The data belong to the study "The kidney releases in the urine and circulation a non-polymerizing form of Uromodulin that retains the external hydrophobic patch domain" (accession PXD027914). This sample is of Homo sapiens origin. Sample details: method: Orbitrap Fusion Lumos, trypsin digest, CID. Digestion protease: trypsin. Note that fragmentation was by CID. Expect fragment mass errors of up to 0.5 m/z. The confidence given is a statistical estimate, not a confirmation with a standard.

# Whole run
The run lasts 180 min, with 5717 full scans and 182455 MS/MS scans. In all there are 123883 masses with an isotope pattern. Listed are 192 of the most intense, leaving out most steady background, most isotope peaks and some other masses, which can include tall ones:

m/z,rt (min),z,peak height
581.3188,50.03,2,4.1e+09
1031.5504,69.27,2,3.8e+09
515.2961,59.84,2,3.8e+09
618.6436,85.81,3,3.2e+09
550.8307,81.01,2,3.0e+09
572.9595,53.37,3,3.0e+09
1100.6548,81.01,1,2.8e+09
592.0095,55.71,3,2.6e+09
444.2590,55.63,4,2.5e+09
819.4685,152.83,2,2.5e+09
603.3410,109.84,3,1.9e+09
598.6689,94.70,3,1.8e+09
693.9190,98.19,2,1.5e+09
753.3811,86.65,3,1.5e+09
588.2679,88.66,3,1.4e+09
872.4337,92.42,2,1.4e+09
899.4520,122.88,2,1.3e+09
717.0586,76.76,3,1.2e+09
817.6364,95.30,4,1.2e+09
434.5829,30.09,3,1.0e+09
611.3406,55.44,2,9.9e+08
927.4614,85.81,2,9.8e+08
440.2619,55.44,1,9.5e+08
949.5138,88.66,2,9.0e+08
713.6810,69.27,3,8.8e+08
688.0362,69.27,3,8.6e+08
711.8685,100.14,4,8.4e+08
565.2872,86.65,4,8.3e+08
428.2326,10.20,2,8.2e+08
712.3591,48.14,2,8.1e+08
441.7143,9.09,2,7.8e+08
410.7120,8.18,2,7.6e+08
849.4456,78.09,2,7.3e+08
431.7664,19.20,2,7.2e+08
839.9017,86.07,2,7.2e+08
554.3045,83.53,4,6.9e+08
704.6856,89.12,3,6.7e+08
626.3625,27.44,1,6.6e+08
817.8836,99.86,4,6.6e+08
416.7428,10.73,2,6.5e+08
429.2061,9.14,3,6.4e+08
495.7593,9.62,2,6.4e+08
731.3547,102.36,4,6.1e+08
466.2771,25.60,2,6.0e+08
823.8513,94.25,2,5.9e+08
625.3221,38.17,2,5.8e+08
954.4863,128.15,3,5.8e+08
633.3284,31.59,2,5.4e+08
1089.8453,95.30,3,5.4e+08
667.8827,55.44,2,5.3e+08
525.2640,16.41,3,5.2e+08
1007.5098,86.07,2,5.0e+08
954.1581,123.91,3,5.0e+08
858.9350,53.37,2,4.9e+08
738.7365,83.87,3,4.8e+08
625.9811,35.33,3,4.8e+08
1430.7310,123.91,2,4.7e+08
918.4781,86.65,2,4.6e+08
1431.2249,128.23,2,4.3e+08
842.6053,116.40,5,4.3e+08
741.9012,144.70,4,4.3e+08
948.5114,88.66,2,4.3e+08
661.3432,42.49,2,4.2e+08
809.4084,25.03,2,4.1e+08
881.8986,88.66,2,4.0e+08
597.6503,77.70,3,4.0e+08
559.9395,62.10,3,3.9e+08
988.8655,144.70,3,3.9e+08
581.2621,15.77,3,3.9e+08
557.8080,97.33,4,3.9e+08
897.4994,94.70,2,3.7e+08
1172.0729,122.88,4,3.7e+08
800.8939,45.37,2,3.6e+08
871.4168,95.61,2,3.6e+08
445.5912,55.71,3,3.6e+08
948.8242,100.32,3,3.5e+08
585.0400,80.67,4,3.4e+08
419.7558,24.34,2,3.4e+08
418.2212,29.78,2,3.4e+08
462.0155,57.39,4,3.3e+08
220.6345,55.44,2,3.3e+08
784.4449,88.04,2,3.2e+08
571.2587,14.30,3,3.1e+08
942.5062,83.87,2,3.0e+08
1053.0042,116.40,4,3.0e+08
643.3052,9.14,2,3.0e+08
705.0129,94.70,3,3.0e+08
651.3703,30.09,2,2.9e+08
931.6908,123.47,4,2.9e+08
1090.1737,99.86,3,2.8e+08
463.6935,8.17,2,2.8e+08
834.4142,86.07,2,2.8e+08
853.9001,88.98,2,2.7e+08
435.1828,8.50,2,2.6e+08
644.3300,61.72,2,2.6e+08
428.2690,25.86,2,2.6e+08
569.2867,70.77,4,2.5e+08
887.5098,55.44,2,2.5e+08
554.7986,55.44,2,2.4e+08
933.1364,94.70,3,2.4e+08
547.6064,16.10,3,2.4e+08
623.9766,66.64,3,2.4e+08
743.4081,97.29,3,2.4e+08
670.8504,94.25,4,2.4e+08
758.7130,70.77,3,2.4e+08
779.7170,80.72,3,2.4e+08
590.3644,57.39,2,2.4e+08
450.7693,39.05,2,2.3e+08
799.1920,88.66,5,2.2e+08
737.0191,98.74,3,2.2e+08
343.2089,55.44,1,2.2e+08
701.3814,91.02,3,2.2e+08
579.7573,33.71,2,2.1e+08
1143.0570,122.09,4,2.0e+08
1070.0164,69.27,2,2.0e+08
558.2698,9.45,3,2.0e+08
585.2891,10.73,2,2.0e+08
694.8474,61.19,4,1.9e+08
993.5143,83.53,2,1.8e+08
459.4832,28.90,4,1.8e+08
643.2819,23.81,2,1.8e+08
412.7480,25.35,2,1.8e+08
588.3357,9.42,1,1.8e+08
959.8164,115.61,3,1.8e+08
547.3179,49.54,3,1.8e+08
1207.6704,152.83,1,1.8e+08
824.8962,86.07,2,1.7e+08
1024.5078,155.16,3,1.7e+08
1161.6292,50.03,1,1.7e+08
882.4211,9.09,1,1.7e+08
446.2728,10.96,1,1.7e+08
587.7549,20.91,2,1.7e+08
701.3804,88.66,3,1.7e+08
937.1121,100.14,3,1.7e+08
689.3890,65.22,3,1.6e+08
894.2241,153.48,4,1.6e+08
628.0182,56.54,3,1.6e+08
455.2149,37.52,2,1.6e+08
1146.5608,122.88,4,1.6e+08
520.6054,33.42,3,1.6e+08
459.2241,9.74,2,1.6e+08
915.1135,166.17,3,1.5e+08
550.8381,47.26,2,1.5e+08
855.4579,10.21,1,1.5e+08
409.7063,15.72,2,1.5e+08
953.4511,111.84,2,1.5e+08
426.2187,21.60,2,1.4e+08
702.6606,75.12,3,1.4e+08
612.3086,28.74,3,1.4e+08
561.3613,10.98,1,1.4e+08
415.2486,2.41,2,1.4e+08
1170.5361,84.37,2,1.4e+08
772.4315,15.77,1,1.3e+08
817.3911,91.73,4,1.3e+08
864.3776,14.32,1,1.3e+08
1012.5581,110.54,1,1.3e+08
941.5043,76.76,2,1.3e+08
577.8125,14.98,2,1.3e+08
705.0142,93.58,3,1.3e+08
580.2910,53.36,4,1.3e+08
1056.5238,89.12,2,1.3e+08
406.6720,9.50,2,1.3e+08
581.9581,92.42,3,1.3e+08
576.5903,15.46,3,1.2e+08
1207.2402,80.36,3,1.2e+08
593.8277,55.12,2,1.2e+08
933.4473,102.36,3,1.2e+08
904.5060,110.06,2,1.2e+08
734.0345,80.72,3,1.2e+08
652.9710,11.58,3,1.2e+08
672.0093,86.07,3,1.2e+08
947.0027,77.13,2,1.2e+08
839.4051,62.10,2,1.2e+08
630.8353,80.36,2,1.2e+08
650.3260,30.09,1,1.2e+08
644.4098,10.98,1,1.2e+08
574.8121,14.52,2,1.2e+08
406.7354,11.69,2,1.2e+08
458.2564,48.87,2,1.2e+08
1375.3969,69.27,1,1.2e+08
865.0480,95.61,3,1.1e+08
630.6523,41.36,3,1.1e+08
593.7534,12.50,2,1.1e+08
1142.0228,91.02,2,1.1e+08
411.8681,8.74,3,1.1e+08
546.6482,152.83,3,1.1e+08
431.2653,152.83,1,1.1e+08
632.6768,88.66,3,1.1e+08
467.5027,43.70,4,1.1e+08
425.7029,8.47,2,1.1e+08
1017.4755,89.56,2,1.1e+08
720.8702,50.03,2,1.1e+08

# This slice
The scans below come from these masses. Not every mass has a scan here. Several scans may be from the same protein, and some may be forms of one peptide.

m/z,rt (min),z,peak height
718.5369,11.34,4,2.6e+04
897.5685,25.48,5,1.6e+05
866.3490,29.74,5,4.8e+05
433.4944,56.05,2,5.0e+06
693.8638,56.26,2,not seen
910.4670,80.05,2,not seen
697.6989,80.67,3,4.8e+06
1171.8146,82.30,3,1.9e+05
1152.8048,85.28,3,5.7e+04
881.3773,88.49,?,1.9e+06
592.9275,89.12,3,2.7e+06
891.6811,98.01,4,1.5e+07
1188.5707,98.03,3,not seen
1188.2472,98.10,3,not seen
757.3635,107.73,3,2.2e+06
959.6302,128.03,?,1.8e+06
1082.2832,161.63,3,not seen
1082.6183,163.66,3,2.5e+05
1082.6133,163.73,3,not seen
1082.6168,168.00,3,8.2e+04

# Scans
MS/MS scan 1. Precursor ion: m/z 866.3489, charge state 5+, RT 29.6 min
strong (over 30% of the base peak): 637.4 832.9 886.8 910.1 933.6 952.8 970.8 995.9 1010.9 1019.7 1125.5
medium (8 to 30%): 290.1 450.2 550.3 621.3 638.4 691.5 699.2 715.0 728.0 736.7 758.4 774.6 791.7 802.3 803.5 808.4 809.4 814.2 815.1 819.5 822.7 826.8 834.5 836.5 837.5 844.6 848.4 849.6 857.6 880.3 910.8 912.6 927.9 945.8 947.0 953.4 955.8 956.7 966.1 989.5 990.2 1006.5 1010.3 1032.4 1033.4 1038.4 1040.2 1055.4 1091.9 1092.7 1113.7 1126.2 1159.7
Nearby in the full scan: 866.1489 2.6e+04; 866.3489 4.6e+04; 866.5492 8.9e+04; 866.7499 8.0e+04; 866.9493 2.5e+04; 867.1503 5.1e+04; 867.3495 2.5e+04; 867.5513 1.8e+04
Top candidate: C(cam)EC(cam)GPGGHVTC(cam)QEGAAC(cam)GPHEEC(cam)RLEDGVQAC(cam)HATGC(cam)GR via the M+1 peak
Confidence: probable, 85%
Source protein: IgGFc-binding protein (FCGBP, Q9Y6R7)
Marked peaks: {"952.8": "y26^3", "910.1": "y24^3", "995.9": "y27^3", "1125.5": "y30^3", "832.9": "y22^3", "933.6": "y25^3", "637.4": "y12^2", "450.2": "b3", "621.3": "y6", "836.5": "b16^2", "989.5": "y9", "550.3": "y5", "290.1": "b2", "758.4": "y7", "1055.4": "b10"}

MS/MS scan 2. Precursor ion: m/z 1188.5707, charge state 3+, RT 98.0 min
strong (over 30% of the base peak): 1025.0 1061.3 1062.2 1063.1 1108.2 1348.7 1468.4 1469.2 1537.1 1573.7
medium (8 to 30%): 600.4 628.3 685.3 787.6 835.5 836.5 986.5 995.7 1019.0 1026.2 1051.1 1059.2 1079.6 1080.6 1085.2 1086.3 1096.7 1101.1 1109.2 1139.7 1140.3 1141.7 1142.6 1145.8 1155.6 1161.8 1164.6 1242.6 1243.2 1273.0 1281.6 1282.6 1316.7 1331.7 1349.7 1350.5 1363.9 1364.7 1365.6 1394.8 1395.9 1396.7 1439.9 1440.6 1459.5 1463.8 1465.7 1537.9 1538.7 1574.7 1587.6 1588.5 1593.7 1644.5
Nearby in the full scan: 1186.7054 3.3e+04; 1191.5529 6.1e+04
Top candidate: VYDLHGSC(cam)SYVLAQVC(cam)HPKPGDEDFSIVLEK via the M+1 peak
Confidence: favoured, 80%
Close rivals: VYDLHGSC(cam)SYVLAQ(deam)VC(cam)HPKPGDEDFSIVLEK (outside chance, 10%)
Source protein: IgGFc-binding protein (FCGBP, Q9Y6R7)
Marked peaks, taking the likeliest candidate: {"1468.4": "y26^2", "1025.0": "y27^3", "1348.7": "y12", "1573.7": "y14", "1108.2": "b19^2", "1537.1": "y27^2", "835.5": "y7", "1079.6": "y9", "1141.7": "y20^2", "1101.1": "y29^3", "1364.7": "b24^2", "1574.7": "y14 iso1", "1349.7": "y12 iso1", "1439.9": "y25^2", "628.3": "b5", "1281.6": "b11", "1394.8": "b12", "1085.2": "y19^2", "1465.7": "b13", "1080.6": "y9 iso1", "787.6": "y14^2", "1282.6": "b11 iso1", "1273.0": "y22^2", "995.7": "b17^2", "1644.5": "b29^2", "685.3": "b6", "836.5": "y7 iso1", "986.5": "b17-18^2", "1242.6": "b22^2", "1593.7": "b14"}

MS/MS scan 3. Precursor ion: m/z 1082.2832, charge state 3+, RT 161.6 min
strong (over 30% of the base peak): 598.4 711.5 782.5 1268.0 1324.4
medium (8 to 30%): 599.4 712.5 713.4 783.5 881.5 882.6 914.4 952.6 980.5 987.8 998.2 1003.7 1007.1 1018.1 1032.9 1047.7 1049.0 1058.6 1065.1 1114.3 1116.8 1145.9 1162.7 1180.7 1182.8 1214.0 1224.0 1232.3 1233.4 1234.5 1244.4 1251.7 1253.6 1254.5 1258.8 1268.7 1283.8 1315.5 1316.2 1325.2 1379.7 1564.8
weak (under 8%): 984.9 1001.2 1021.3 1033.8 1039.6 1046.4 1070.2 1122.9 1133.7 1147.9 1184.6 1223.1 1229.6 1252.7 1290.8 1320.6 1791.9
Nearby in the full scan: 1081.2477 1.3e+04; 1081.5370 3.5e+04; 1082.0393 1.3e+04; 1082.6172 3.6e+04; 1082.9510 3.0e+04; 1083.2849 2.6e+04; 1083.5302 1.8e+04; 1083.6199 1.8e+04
Top candidate: LLVTVAGQVVSLAQGQQVTVDGEAVALPVAVGR
Confidence: probable, 90%
Source protein: IgGFc-binding protein (FCGBP, Q9Y6R7)
Marked peaks: {"711.5": "y7", "598.4": "y6", "1268.0": "b26^2", "782.5": "y8 or b8", "1324.4": "b27^2", "881.5": "y9 or b9", "599.4": "y6 iso1", "712.5": "y7 iso1", "1232.3": "y25^2 or b25^2", "1258.8": "b26-18^2", "1182.8": "y24^2 or b24^2", "980.5": "b10", "952.6": "y10", "1379.7": "b14", "1253.6": "y13", "1162.7": "b12-18", "987.8": "b20-18^2", "1251.7": "b13", "1032.9": "y21^2", "1564.8": "b16", "1180.7": "b12", "1252.7": "b13 iso1", "1039.6": "a11"}

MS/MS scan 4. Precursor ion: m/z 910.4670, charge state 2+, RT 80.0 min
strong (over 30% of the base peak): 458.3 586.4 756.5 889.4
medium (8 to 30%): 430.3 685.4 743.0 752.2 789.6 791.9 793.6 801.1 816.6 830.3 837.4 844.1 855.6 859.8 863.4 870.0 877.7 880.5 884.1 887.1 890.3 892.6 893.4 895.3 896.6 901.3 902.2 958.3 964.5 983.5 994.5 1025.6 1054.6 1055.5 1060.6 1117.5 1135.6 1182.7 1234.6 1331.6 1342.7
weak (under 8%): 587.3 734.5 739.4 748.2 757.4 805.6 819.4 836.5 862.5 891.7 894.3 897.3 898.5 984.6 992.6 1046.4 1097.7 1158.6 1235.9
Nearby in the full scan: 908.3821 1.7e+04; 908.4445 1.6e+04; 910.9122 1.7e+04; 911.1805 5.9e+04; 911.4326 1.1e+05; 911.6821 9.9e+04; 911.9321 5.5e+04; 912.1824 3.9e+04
Top candidate: AYTAAC(cam)QAAGVAVKPWR
Confidence: secure, 99%
Source protein: IgGFc-binding protein (FCGBP, Q9Y6R7)
Marked peaks: {"458.3": "y3", "586.4": "y4", "756.5": "y6", "983.5": "y9", "1054.6": "y10", "1342.7": "y12", "855.6": "y7", "743.0": "y14^2", "1055.5": "y10 iso1", "1182.7": "y11", "1234.6": "b13", "837.4": "b8", "793.6": "y15^2", "685.4": "y5", "1135.6": "b12", "1117.5": "b12-18", "748.2": "b7-18", "984.6": "y9 iso1", "587.3": "y4 iso1", "757.4": "y6 iso1", "819.4": "b8-18", "1046.4": "b11-18", "739.4": "y6-17"}

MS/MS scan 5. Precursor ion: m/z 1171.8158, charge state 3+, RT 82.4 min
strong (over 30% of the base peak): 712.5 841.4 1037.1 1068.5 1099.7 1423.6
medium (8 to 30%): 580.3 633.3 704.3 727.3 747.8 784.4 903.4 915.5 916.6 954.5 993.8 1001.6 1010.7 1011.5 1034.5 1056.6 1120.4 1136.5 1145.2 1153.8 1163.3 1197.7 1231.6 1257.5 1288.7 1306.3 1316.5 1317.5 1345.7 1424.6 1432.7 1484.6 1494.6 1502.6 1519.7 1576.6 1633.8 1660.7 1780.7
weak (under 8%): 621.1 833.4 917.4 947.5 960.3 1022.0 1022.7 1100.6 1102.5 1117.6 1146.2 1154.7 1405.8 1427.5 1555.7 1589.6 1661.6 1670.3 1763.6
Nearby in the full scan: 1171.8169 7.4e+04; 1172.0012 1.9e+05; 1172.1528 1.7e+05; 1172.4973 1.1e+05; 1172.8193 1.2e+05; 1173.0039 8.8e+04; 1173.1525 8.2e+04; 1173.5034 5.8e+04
Top candidate: GC(cam)GEGC(cam)GPQGC(cam)PVC(cam)LAEETAPYESNEAC(cam)GQLR
Confidence: secure, 99%
Source protein: IgGFc-binding protein (FCGBP, Q9Y6R7)
Marked peaks: {"1423.6": "y12", "1037.1": "b20-18^2", "1099.7": "y19^2", "712.5": "y12^2", "1197.7": "y21^2", "1120.4": "b11", "1316.5": "b13", "1424.6": "y12 iso1", "1001.6": "b19-18^2", "1034.5": "y9", "704.3": "y6", "1306.3": "y23^2", "1317.5": "b13 iso1", "1231.6": "b23-18^2", "747.8": "y13^2", "903.4": "b9", "633.3": "y5", "1494.6": "y13", "1010.7": "b19^2 or y18-18^2", "1660.7": "b16", "1102.5": "b11-18", "1670.3": "b31^2", "947.5": "y8", "1555.7": "y28^2", "1589.6": "b15", "833.4": "y7", "621.1": "b6", "960.3": "b10", "1661.6": "b16 iso1"}

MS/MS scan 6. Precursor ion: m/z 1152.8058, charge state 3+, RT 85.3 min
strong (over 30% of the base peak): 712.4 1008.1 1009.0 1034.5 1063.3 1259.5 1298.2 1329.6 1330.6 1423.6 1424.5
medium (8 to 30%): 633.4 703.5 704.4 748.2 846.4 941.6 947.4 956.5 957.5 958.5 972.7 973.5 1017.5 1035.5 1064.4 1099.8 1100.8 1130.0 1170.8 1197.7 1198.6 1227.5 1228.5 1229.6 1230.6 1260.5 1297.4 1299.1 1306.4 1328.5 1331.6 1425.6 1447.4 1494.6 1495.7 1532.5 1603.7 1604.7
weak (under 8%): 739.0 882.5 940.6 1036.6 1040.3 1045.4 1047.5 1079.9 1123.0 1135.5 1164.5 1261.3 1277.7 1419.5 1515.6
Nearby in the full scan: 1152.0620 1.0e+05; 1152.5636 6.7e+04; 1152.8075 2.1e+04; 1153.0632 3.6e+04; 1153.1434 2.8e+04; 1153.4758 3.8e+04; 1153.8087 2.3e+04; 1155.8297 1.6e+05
Compared with scan 5, this peptide measures about 57.03 Da lighter. Shared peaks include scan 5's y8, y9, y12, y12^2, y13, y19^2, y21^2 and y23^2. Shifted by that mass: scan 5's b9 to 846.4 (b8 here), b11 to 1063.3 (b10 here), b13 to 1259.5 (b12 here), b15 to 1532.5 (b14 here), b16 to 1603.7 (b15 here).
Top candidate: C(cam)GEGC(cam)GPQGC(cam)PVC(cam)LAEETAPYESNEAC(cam)GQLR
Confidence: probable, 90%
Source protein: IgGFc-binding protein (FCGBP, Q9Y6R7)
Marked peaks: {"1423.6": "y12", "712.4": "y12^2", "1424.5": "y12 iso1", "1034.5": "y9", "1063.3": "b10", "1259.5": "b12", "1603.7": "b15", "1197.7": "y21^2", "1099.8": "y19^2", "704.4": "y6", "1260.5": "b12 iso1", "1035.5": "y9 iso1", "1017.5": "b19^2 or y9-17", "1604.7": "b15 iso1", "633.4": "y5", "947.4": "y8", "1306.4": "y23^2", "1064.4": "b10 iso1", "1447.4": "y26^2", "846.4": "b8", "1532.5": "b14", "1494.6": "y13", "1045.4": "b10-18", "1515.6": "b14-17", "1277.7": "y22^2", "1419.5": "b13"}

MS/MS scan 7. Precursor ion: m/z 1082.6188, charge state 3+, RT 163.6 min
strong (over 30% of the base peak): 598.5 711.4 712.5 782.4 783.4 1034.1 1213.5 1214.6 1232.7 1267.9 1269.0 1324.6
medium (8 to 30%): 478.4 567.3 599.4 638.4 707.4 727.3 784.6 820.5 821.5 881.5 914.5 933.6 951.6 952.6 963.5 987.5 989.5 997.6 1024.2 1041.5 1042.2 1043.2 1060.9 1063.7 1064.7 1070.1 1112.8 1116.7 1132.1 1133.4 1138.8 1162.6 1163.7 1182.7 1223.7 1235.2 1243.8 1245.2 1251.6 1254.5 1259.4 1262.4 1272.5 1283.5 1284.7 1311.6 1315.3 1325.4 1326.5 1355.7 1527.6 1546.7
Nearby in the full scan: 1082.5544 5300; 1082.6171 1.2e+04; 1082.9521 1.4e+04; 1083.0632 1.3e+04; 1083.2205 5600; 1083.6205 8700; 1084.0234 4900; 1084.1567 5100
Top candidate: LLVTVAGQVVSLAQGQQVTVDGEAVALPVAVGR via the M+1 peak
Confidence: uncertain, 45%
Close rivals: LLVTVAGQ(deam)VVSLAQGQQVTVDGEAVALPVAVGR (outside chance, 35%)
Source protein: IgGFc-binding protein (FCGBP, Q9Y6R7), if the peptide is right
Marked peaks, taking the likeliest candidate: {"711.4": "y7", "782.4": "y8 or b8", "598.5": "y6", "1267.9": "b26^2", "1324.6": "y27^2 or b27^2", "599.4": "y6 iso1", "933.6": "y19^2", "1182.7": "y24^2 or b24^2", "881.5": "y9 or b9", "1163.7": "b12-17", "963.5": "b10-17", "1162.6": "b12-18", "1133.4": "y23^2", "1251.6": "b13", "1064.7": "y11-17", "997.6": "y20^2", "952.6": "y10", "987.5": "b20-18^2", "1063.7": "y11-18", "1315.3": "b27-18^2"}

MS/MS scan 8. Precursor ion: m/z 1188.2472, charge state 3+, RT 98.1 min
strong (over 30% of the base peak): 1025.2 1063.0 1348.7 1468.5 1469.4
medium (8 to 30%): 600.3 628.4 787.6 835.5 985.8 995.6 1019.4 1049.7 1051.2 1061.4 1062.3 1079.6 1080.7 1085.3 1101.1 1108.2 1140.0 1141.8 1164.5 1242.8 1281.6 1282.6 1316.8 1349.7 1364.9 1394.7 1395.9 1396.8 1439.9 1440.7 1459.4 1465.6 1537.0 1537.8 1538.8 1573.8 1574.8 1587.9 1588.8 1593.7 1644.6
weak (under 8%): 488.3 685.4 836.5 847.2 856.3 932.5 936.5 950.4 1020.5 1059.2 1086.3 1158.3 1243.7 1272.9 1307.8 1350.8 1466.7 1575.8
Top candidate: VYDLHGSC(cam)SYVLAQVC(cam)HPKPGDEDFSIVLEK
Confidence: probable, 90%
Source protein: IgGFc-binding protein (FCGBP, Q9Y6R7)
Marked peaks: {"1468.5": "y26^2", "1025.2": "y27^3", "1348.7": "y12", "1537.0": "y27^2", "1573.8": "y14", "1079.6": "y9", "1242.8": "b22^2", "1349.7": "y12 iso1", "835.5": "y7", "1108.2": "b19^2", "1439.9": "y25^2", "1574.8": "y14 iso1", "1281.6": "b11", "1085.3": "y19^2", "1141.8": "y20^2", "1101.1": "y29^3", "1364.9": "b24^2", "628.4": "b5", "1587.9": "b28^2", "1394.7": "b12", "1019.4": "b9", "1465.6": "b13", "1080.7": "y9 iso1", "1459.4": "y26-18^2", "787.6": "y14^2", "600.3": "a5", "995.6": "b17^2", "1282.6": "b11 iso1", "1164.5": "b10-18", "1049.7": "y18^2", "985.8": "y17^2", "1593.7": "b14", "1644.6": "b29^2", "950.4": "y8", "1272.9": "y22^2", "836.5": "y7 iso1", "1020.5": "b9 iso1", "488.3": "y4", "685.4": "b6", "1466.7": "b13 iso1", "856.3": "y15^2"}

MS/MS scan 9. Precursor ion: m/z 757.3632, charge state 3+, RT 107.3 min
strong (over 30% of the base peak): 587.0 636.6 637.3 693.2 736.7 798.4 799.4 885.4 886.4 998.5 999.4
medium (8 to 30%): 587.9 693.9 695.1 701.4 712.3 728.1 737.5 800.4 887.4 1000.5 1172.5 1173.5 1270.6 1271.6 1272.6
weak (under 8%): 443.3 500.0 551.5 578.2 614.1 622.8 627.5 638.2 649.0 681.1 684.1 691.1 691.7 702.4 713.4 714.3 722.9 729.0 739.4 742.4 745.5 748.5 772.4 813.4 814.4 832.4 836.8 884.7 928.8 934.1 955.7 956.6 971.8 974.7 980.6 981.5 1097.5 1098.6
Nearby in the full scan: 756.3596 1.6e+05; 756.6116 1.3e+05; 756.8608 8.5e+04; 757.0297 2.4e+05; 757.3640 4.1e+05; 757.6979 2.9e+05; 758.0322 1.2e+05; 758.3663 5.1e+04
Top candidate: NPQGPFATC(cam)QAVLSPSEYFR via the M+1 peak
Confidence: uncertain, 60%
Close rivals: NPQGPFATC(cam)Q(deam)AVLSPSEYFR (outside chance, 10%); N(deam)PQGPFATC(cam)QAVLSPSEYFR (outside chance, 5%); NPQ(deam)GPFATC(cam)QAVLSPSEYFR (outside chance, 5%)
Source protein: IgGFc-binding protein (FCGBP, Q9Y6R7)
Marked peaks, taking the likeliest candidate: {"636.6": "b12^2", "885.4": "y7", "587.0": "b11^2", "798.4": "y6", "693.2": "b13^2", "736.7": "b14^2", "998.5": "y8", "712.3": "b7", "1172.5": "b11", "701.4": "y5", "1271.6": "b12", "1272.6": "b12 iso1", "813.4": "b8", "713.4": "b7 iso1", "443.3": "y7^2", "649.0": "y11^2"}

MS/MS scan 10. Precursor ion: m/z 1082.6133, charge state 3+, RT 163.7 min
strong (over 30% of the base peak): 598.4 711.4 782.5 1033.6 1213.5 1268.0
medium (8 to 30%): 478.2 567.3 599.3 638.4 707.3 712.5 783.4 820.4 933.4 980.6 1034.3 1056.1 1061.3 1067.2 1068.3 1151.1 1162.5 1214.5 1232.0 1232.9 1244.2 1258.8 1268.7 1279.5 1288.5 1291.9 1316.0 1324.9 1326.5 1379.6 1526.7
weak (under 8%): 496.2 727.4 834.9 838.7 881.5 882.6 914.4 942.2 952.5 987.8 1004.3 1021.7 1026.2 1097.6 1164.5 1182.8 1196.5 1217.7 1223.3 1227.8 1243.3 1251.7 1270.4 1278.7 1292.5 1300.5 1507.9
Top candidate: LLVTVAGQVVSLAQ(deam)GQQVTVDGEAVALPVAVGR
Confidence: outside chance, 30%
Close rivals: LLVTVAGQVVSLAQGQ(deam)QVTVDGEAVALPVAVGR (outside chance, 20%); LLVTVAGQVVSLAQGQQVTVDGEAVALPVAVGR via the M+1 peak (outside chance, 20%); LLVTVAGQVVSLAQGQQ(deam)VTVDGEAVALPVAVGR (outside chance, 15%)
Source protein: IgGFc-binding protein (FCGBP, Q9Y6R7), if the peptide is right
Marked peaks, taking the likeliest candidate: {"1033.6": "y21^2", "598.4": "y6", "711.4": "y7", "1268.0": "b26^2", "782.5": "y8 or b8", "1324.9": "b27^2", "712.5": "y7 iso1", "933.4": "y19^2", "599.3": "y6 iso1", "980.6": "b10", "1251.7": "b13", "838.7": "b17-18^2", "1507.9": "b31^2", "952.5": "y10", "727.4": "y15^2"}

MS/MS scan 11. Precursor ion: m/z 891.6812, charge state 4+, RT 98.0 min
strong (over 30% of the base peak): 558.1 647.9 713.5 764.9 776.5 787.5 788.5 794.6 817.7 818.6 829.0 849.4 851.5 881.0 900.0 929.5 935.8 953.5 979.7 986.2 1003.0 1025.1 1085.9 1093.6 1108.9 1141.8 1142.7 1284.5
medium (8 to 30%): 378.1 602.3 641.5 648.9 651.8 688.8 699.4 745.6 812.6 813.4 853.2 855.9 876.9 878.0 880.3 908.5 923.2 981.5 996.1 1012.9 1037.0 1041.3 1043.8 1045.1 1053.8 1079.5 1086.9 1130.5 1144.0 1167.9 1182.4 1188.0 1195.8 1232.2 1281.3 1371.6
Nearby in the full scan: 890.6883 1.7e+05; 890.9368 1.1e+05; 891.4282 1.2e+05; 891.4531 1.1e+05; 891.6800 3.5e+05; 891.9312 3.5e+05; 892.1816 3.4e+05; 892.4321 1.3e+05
Top candidate: VYDLHGSC(cam)SYVLAQVC(cam)HPKPGDEDFSIVLEK via the M+1 peak
Confidence: favoured, 65%
Close rivals: VYDLHGSC(cam)SYVLAQ(deam)VC(cam)HPKPGDEDFSIVLEK (outside chance, 20%)
Source protein: IgGFc-binding protein (FCGBP, Q9Y6R7)
Marked peaks, taking the likeliest candidate: {"1025.1": "y27^3", "787.5": "y14^2", "935.8": "y16^2", "829.0": "b22^3", "794.6": "y21^3", "1141.8": "y20^2", "378.1": "b3", "855.9": "y15^2", "1182.4": "b10", "641.5": "b11^2", "1079.5": "y9", "1043.8": "b18^2"}

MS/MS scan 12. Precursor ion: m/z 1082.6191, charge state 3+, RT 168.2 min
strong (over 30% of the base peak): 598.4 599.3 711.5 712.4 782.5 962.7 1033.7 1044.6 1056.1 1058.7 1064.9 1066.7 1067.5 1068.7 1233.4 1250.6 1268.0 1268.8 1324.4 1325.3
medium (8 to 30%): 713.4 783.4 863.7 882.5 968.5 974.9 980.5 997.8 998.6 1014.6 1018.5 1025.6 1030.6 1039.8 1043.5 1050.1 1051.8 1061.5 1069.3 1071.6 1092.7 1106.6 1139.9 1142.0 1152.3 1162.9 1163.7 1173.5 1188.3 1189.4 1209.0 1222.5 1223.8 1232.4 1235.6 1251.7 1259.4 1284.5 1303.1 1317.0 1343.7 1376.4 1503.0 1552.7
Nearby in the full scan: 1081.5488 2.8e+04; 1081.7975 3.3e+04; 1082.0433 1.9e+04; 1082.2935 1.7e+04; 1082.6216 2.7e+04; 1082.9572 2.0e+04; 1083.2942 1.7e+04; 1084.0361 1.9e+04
Top candidate: LLVTVAGQVVSLAQGQ(deam)QVTVDGEAVALPVAVGR
Confidence: outside chance, 20%
Close rivals: LLVTVAGQVVSLAQGQQ(deam)VTVDGEAVALPVAVGR (outside chance, 20%); LLVTVAGQVVSLAQ(deam)GQQVTVDGEAVALPVAVGR (outside chance, 20%); LLVTVAGQVVSLAQGQQVTVDGEAVALPVAVGR via the M+1 peak (outside chance, 15%)
Source protein: IgGFc-binding protein (FCGBP, Q9Y6R7), if the peptide is right
Marked peaks, taking the likeliest candidate: {"598.4": "y6", "711.5": "y7", "782.5": "y8 or b8", "1268.0": "b26^2", "712.4": "y7 iso1", "599.3": "y6 iso1", "1033.7": "y21^2", "1067.5": "b11", "1163.7": "b12-17", "980.5": "b10", "1235.6": "y13-18", "1259.4": "b26-18^2"}

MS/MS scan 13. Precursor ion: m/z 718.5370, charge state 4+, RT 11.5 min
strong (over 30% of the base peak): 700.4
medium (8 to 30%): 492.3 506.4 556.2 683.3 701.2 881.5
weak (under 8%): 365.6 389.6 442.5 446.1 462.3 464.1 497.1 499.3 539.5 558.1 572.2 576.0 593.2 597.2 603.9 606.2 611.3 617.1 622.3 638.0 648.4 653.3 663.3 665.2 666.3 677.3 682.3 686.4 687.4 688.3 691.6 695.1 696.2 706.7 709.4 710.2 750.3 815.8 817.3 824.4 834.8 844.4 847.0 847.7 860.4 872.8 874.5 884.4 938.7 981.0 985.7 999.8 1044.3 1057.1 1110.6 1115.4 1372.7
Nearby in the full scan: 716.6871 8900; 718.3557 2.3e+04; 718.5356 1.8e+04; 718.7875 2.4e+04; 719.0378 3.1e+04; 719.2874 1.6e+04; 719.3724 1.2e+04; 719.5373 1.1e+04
Top candidate: RC(cam)EC(cam)GPGGHVTC(cam)QEGAAC(cam)GPHEEC(cam)R
Confidence: secure, 99%
Source protein: IgGFc-binding protein (FCGBP, Q9Y6R7)
Marked peaks: {"556.2": "b10^2", "881.5": "y15^2", "506.4": "b9^2", "874.5": "b8", "686.4": "b12^2", "622.3": "y11^2", "1044.3": "y8", "884.4": "y7", "663.3": "b5", "464.1": "y3", "606.2": "b4", "817.3": "b7", "593.2": "y4", "1372.7": "y12"}

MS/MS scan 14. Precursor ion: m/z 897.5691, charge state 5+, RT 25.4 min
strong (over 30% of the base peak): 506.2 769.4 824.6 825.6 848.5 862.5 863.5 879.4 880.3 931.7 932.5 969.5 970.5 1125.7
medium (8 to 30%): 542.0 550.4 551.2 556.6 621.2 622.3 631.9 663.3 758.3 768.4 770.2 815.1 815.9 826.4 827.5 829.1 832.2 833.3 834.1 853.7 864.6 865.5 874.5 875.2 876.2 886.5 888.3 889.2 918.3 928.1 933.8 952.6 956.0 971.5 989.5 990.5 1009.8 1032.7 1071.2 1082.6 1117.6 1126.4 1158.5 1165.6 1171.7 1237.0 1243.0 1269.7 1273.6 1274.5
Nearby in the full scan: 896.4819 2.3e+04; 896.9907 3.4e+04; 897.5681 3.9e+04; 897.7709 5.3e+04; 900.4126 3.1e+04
Top candidate: RC(cam)EC(cam)GPGGHVTC(cam)QEGAAC(cam)GPHEEC(cam)RLEDGVQAC(cam)HATGC(cam)GR via the M+1 peak
Confidence: favoured, 75%
Close rivals: RC(cam)EC(cam)GPGGHVTC(cam)Q(deam)EGAAC(cam)GPHEEC(cam)RLEDGVQAC(cam)HATGC(cam)GR (outside chance, 10%)
Source protein: IgGFc-binding protein (FCGBP, Q9Y6R7)
Marked peaks, taking the likeliest candidate: {"506.2": "b9^2", "758.3": "y7", "621.2": "y6", "1117.6": "y10", "550.4": "y5", "1273.6": "y12", "1274.5": "y12 iso1", "663.3": "b5", "989.5": "y9", "918.3": "y8", "1171.7": "y20^2", "622.3": "y6 iso1", "815.1": "b14^2"}

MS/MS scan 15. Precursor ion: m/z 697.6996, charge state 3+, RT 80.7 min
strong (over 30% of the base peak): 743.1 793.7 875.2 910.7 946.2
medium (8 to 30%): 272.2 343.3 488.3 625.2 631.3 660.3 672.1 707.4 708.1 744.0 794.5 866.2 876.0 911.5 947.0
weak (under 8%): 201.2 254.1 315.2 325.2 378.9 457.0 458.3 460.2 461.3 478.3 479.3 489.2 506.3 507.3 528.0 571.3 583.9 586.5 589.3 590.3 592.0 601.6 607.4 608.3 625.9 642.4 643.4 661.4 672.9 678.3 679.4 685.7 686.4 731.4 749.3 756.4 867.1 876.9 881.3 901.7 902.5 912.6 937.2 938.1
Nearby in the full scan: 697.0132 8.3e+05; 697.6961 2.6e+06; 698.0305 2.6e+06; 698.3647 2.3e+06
Relative to scan 4, this peptide measures about 271.16 Da heavier. Recurring here: that scan's y3, y4, y14^2 and y15^2.
Top candidate: SLAAYTAAC(cam)QAAGVAVKPWR
Confidence: secure, 99%
Source protein: IgGFc-binding protein (FCGBP, Q9Y6R7)
Marked peaks: {"793.7": "y15^2", "875.2": "y16^2", "946.2": "y18^2", "743.1": "y14^2", "910.7": "y17^2", "672.1": "y12^2", "631.3": "y18^3", "707.4": "y13^2", "866.2": "b18^2 or y16-18^2", "272.2": "b3", "343.3": "b4 or y2-18", "660.3": "b7-18", "488.3": "b5-18", "607.4": "b6", "325.2": "b4-18", "506.3": "b5", "678.3": "b7", "458.3": "y3", "731.4": "b8-18", "592.0": "y11^2", "661.4": "b7-18 iso1", "679.4": "b7 iso1", "201.2": "b2", "749.3": "b8", "586.5": "y4", "528.0": "y10^2", "489.2": "b5-18 iso1", "608.3": "b6 iso1", "507.3": "b5 iso1"}

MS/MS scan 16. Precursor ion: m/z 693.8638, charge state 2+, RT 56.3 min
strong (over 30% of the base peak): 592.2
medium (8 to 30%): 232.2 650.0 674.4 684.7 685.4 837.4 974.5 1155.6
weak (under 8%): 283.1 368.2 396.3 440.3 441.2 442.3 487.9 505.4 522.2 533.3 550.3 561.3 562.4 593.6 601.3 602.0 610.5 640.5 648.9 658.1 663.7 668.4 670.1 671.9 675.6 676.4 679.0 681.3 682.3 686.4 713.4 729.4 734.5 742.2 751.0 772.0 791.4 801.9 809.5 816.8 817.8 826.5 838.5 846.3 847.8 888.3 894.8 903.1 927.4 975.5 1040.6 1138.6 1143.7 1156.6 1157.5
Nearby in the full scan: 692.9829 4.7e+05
Top candidate: ANGGIHYITLDGR
Confidence: secure, 99%
Source protein: IgGFc-binding protein (FCGBP, Q9Y6R7)
Marked peaks: {"592.2": "y11-18^2", "974.5": "y8", "837.4": "y7", "1155.6": "b11", "684.7": "p-18^2", "232.2": "y2", "674.4": "y6", "561.3": "y5", "601.3": "y11^2", "826.5": "b8", "550.3": "b6", "1156.6": "b11 iso1", "975.5": "y8 iso1", "713.4": "b7", "675.6": "y6 iso1", "487.9": "y8^2", "838.5": "y7 iso1", "927.4": "b9", "442.3": "y4-18", "533.3": "b6-17", "562.4": "y5 iso1", "1040.6": "b10"}

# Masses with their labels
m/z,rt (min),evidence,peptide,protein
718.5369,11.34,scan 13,RC(cam)EC(cam)GPGGHVTC(cam)QEGAAC(cam)GPHEEC(cam)R,FCGBP
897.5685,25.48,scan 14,RC(cam)EC(cam)GPGGHVTC(cam)QEGAAC(cam)GPHEEC(cam)RLEDGVQAC(cam)HATGC(cam)GR via the M+1 peak (modification uncertain),FCGBP
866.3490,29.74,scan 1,C(cam)EC(cam)GPGGHVTC(cam)QEGAAC(cam)GPHEEC(cam)RLEDGVQAC(cam)HATGC(cam)GR via the M+1 peak,FCGBP
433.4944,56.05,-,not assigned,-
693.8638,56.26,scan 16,ANGGIHYITLDGR,FCGBP
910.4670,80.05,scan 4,AYTAAC(cam)QAAGVAVKPWR,FCGBP
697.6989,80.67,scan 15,SLAAYTAAC(cam)QAAGVAVKPWR,FCGBP
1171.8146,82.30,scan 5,GC(cam)GEGC(cam)GPQGC(cam)PVC(cam)LAEETAPYESNEAC(cam)GQLR,FCGBP
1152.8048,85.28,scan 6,C(cam)GEGC(cam)GPQGC(cam)PVC(cam)LAEETAPYESNEAC(cam)GQLR,FCGBP
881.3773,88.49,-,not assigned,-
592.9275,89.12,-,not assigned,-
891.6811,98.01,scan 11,VYDLHGSC(cam)SYVLAQVC(cam)HPKPGDEDFSIVLEK via the M+1 peak (uncertain),FCGBP
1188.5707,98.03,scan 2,VYDLHGSC(cam)SYVLAQVC(cam)HPKPGDEDFSIVLEK via the M+1 peak (uncertain),FCGBP
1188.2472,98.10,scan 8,VYDLHGSC(cam)SYVLAQVC(cam)HPKPGDEDFSIVLEK,FCGBP
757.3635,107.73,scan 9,NPQGPFATC(cam)QAVLSPSEYFR via the M+1 peak (modification uncertain),FCGBP
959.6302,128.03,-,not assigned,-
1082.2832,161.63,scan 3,LLVTVAGQVVSLAQGQQVTVDGEAVALPVAVGR,FCGBP
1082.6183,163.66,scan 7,LLVTVAGQVVSLAQGQQVTVDGEAVALPVAVGR via the M+1 peak (only a guess),"FCGBP, if the peptide is right"
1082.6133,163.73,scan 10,LLVTVAGQVVSLAQ(deam)GQQVTVDGEAVALPVAVGR (only a guess),"FCGBP, if the peptide is right"
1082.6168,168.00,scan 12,LLVTVAGQVVSLAQGQ(deam)QVTVDGEAVALPVAVGR (only a guess),"FCGBP, if the peptide is right"

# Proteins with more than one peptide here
- Scans 1, 2, 3, 4, 5, 6, 8, 9, 11, 13, 14, 15 and 16: 11 peptides of IgGFc-binding protein (FCGBP, Q9Y6R7). These scans cover residues 4816-4855, 4858-4901, 4910-4942, 5023-5074 and 5093-5112 of its 5405 residues. Scans 7, 10 and 12 may belong here too.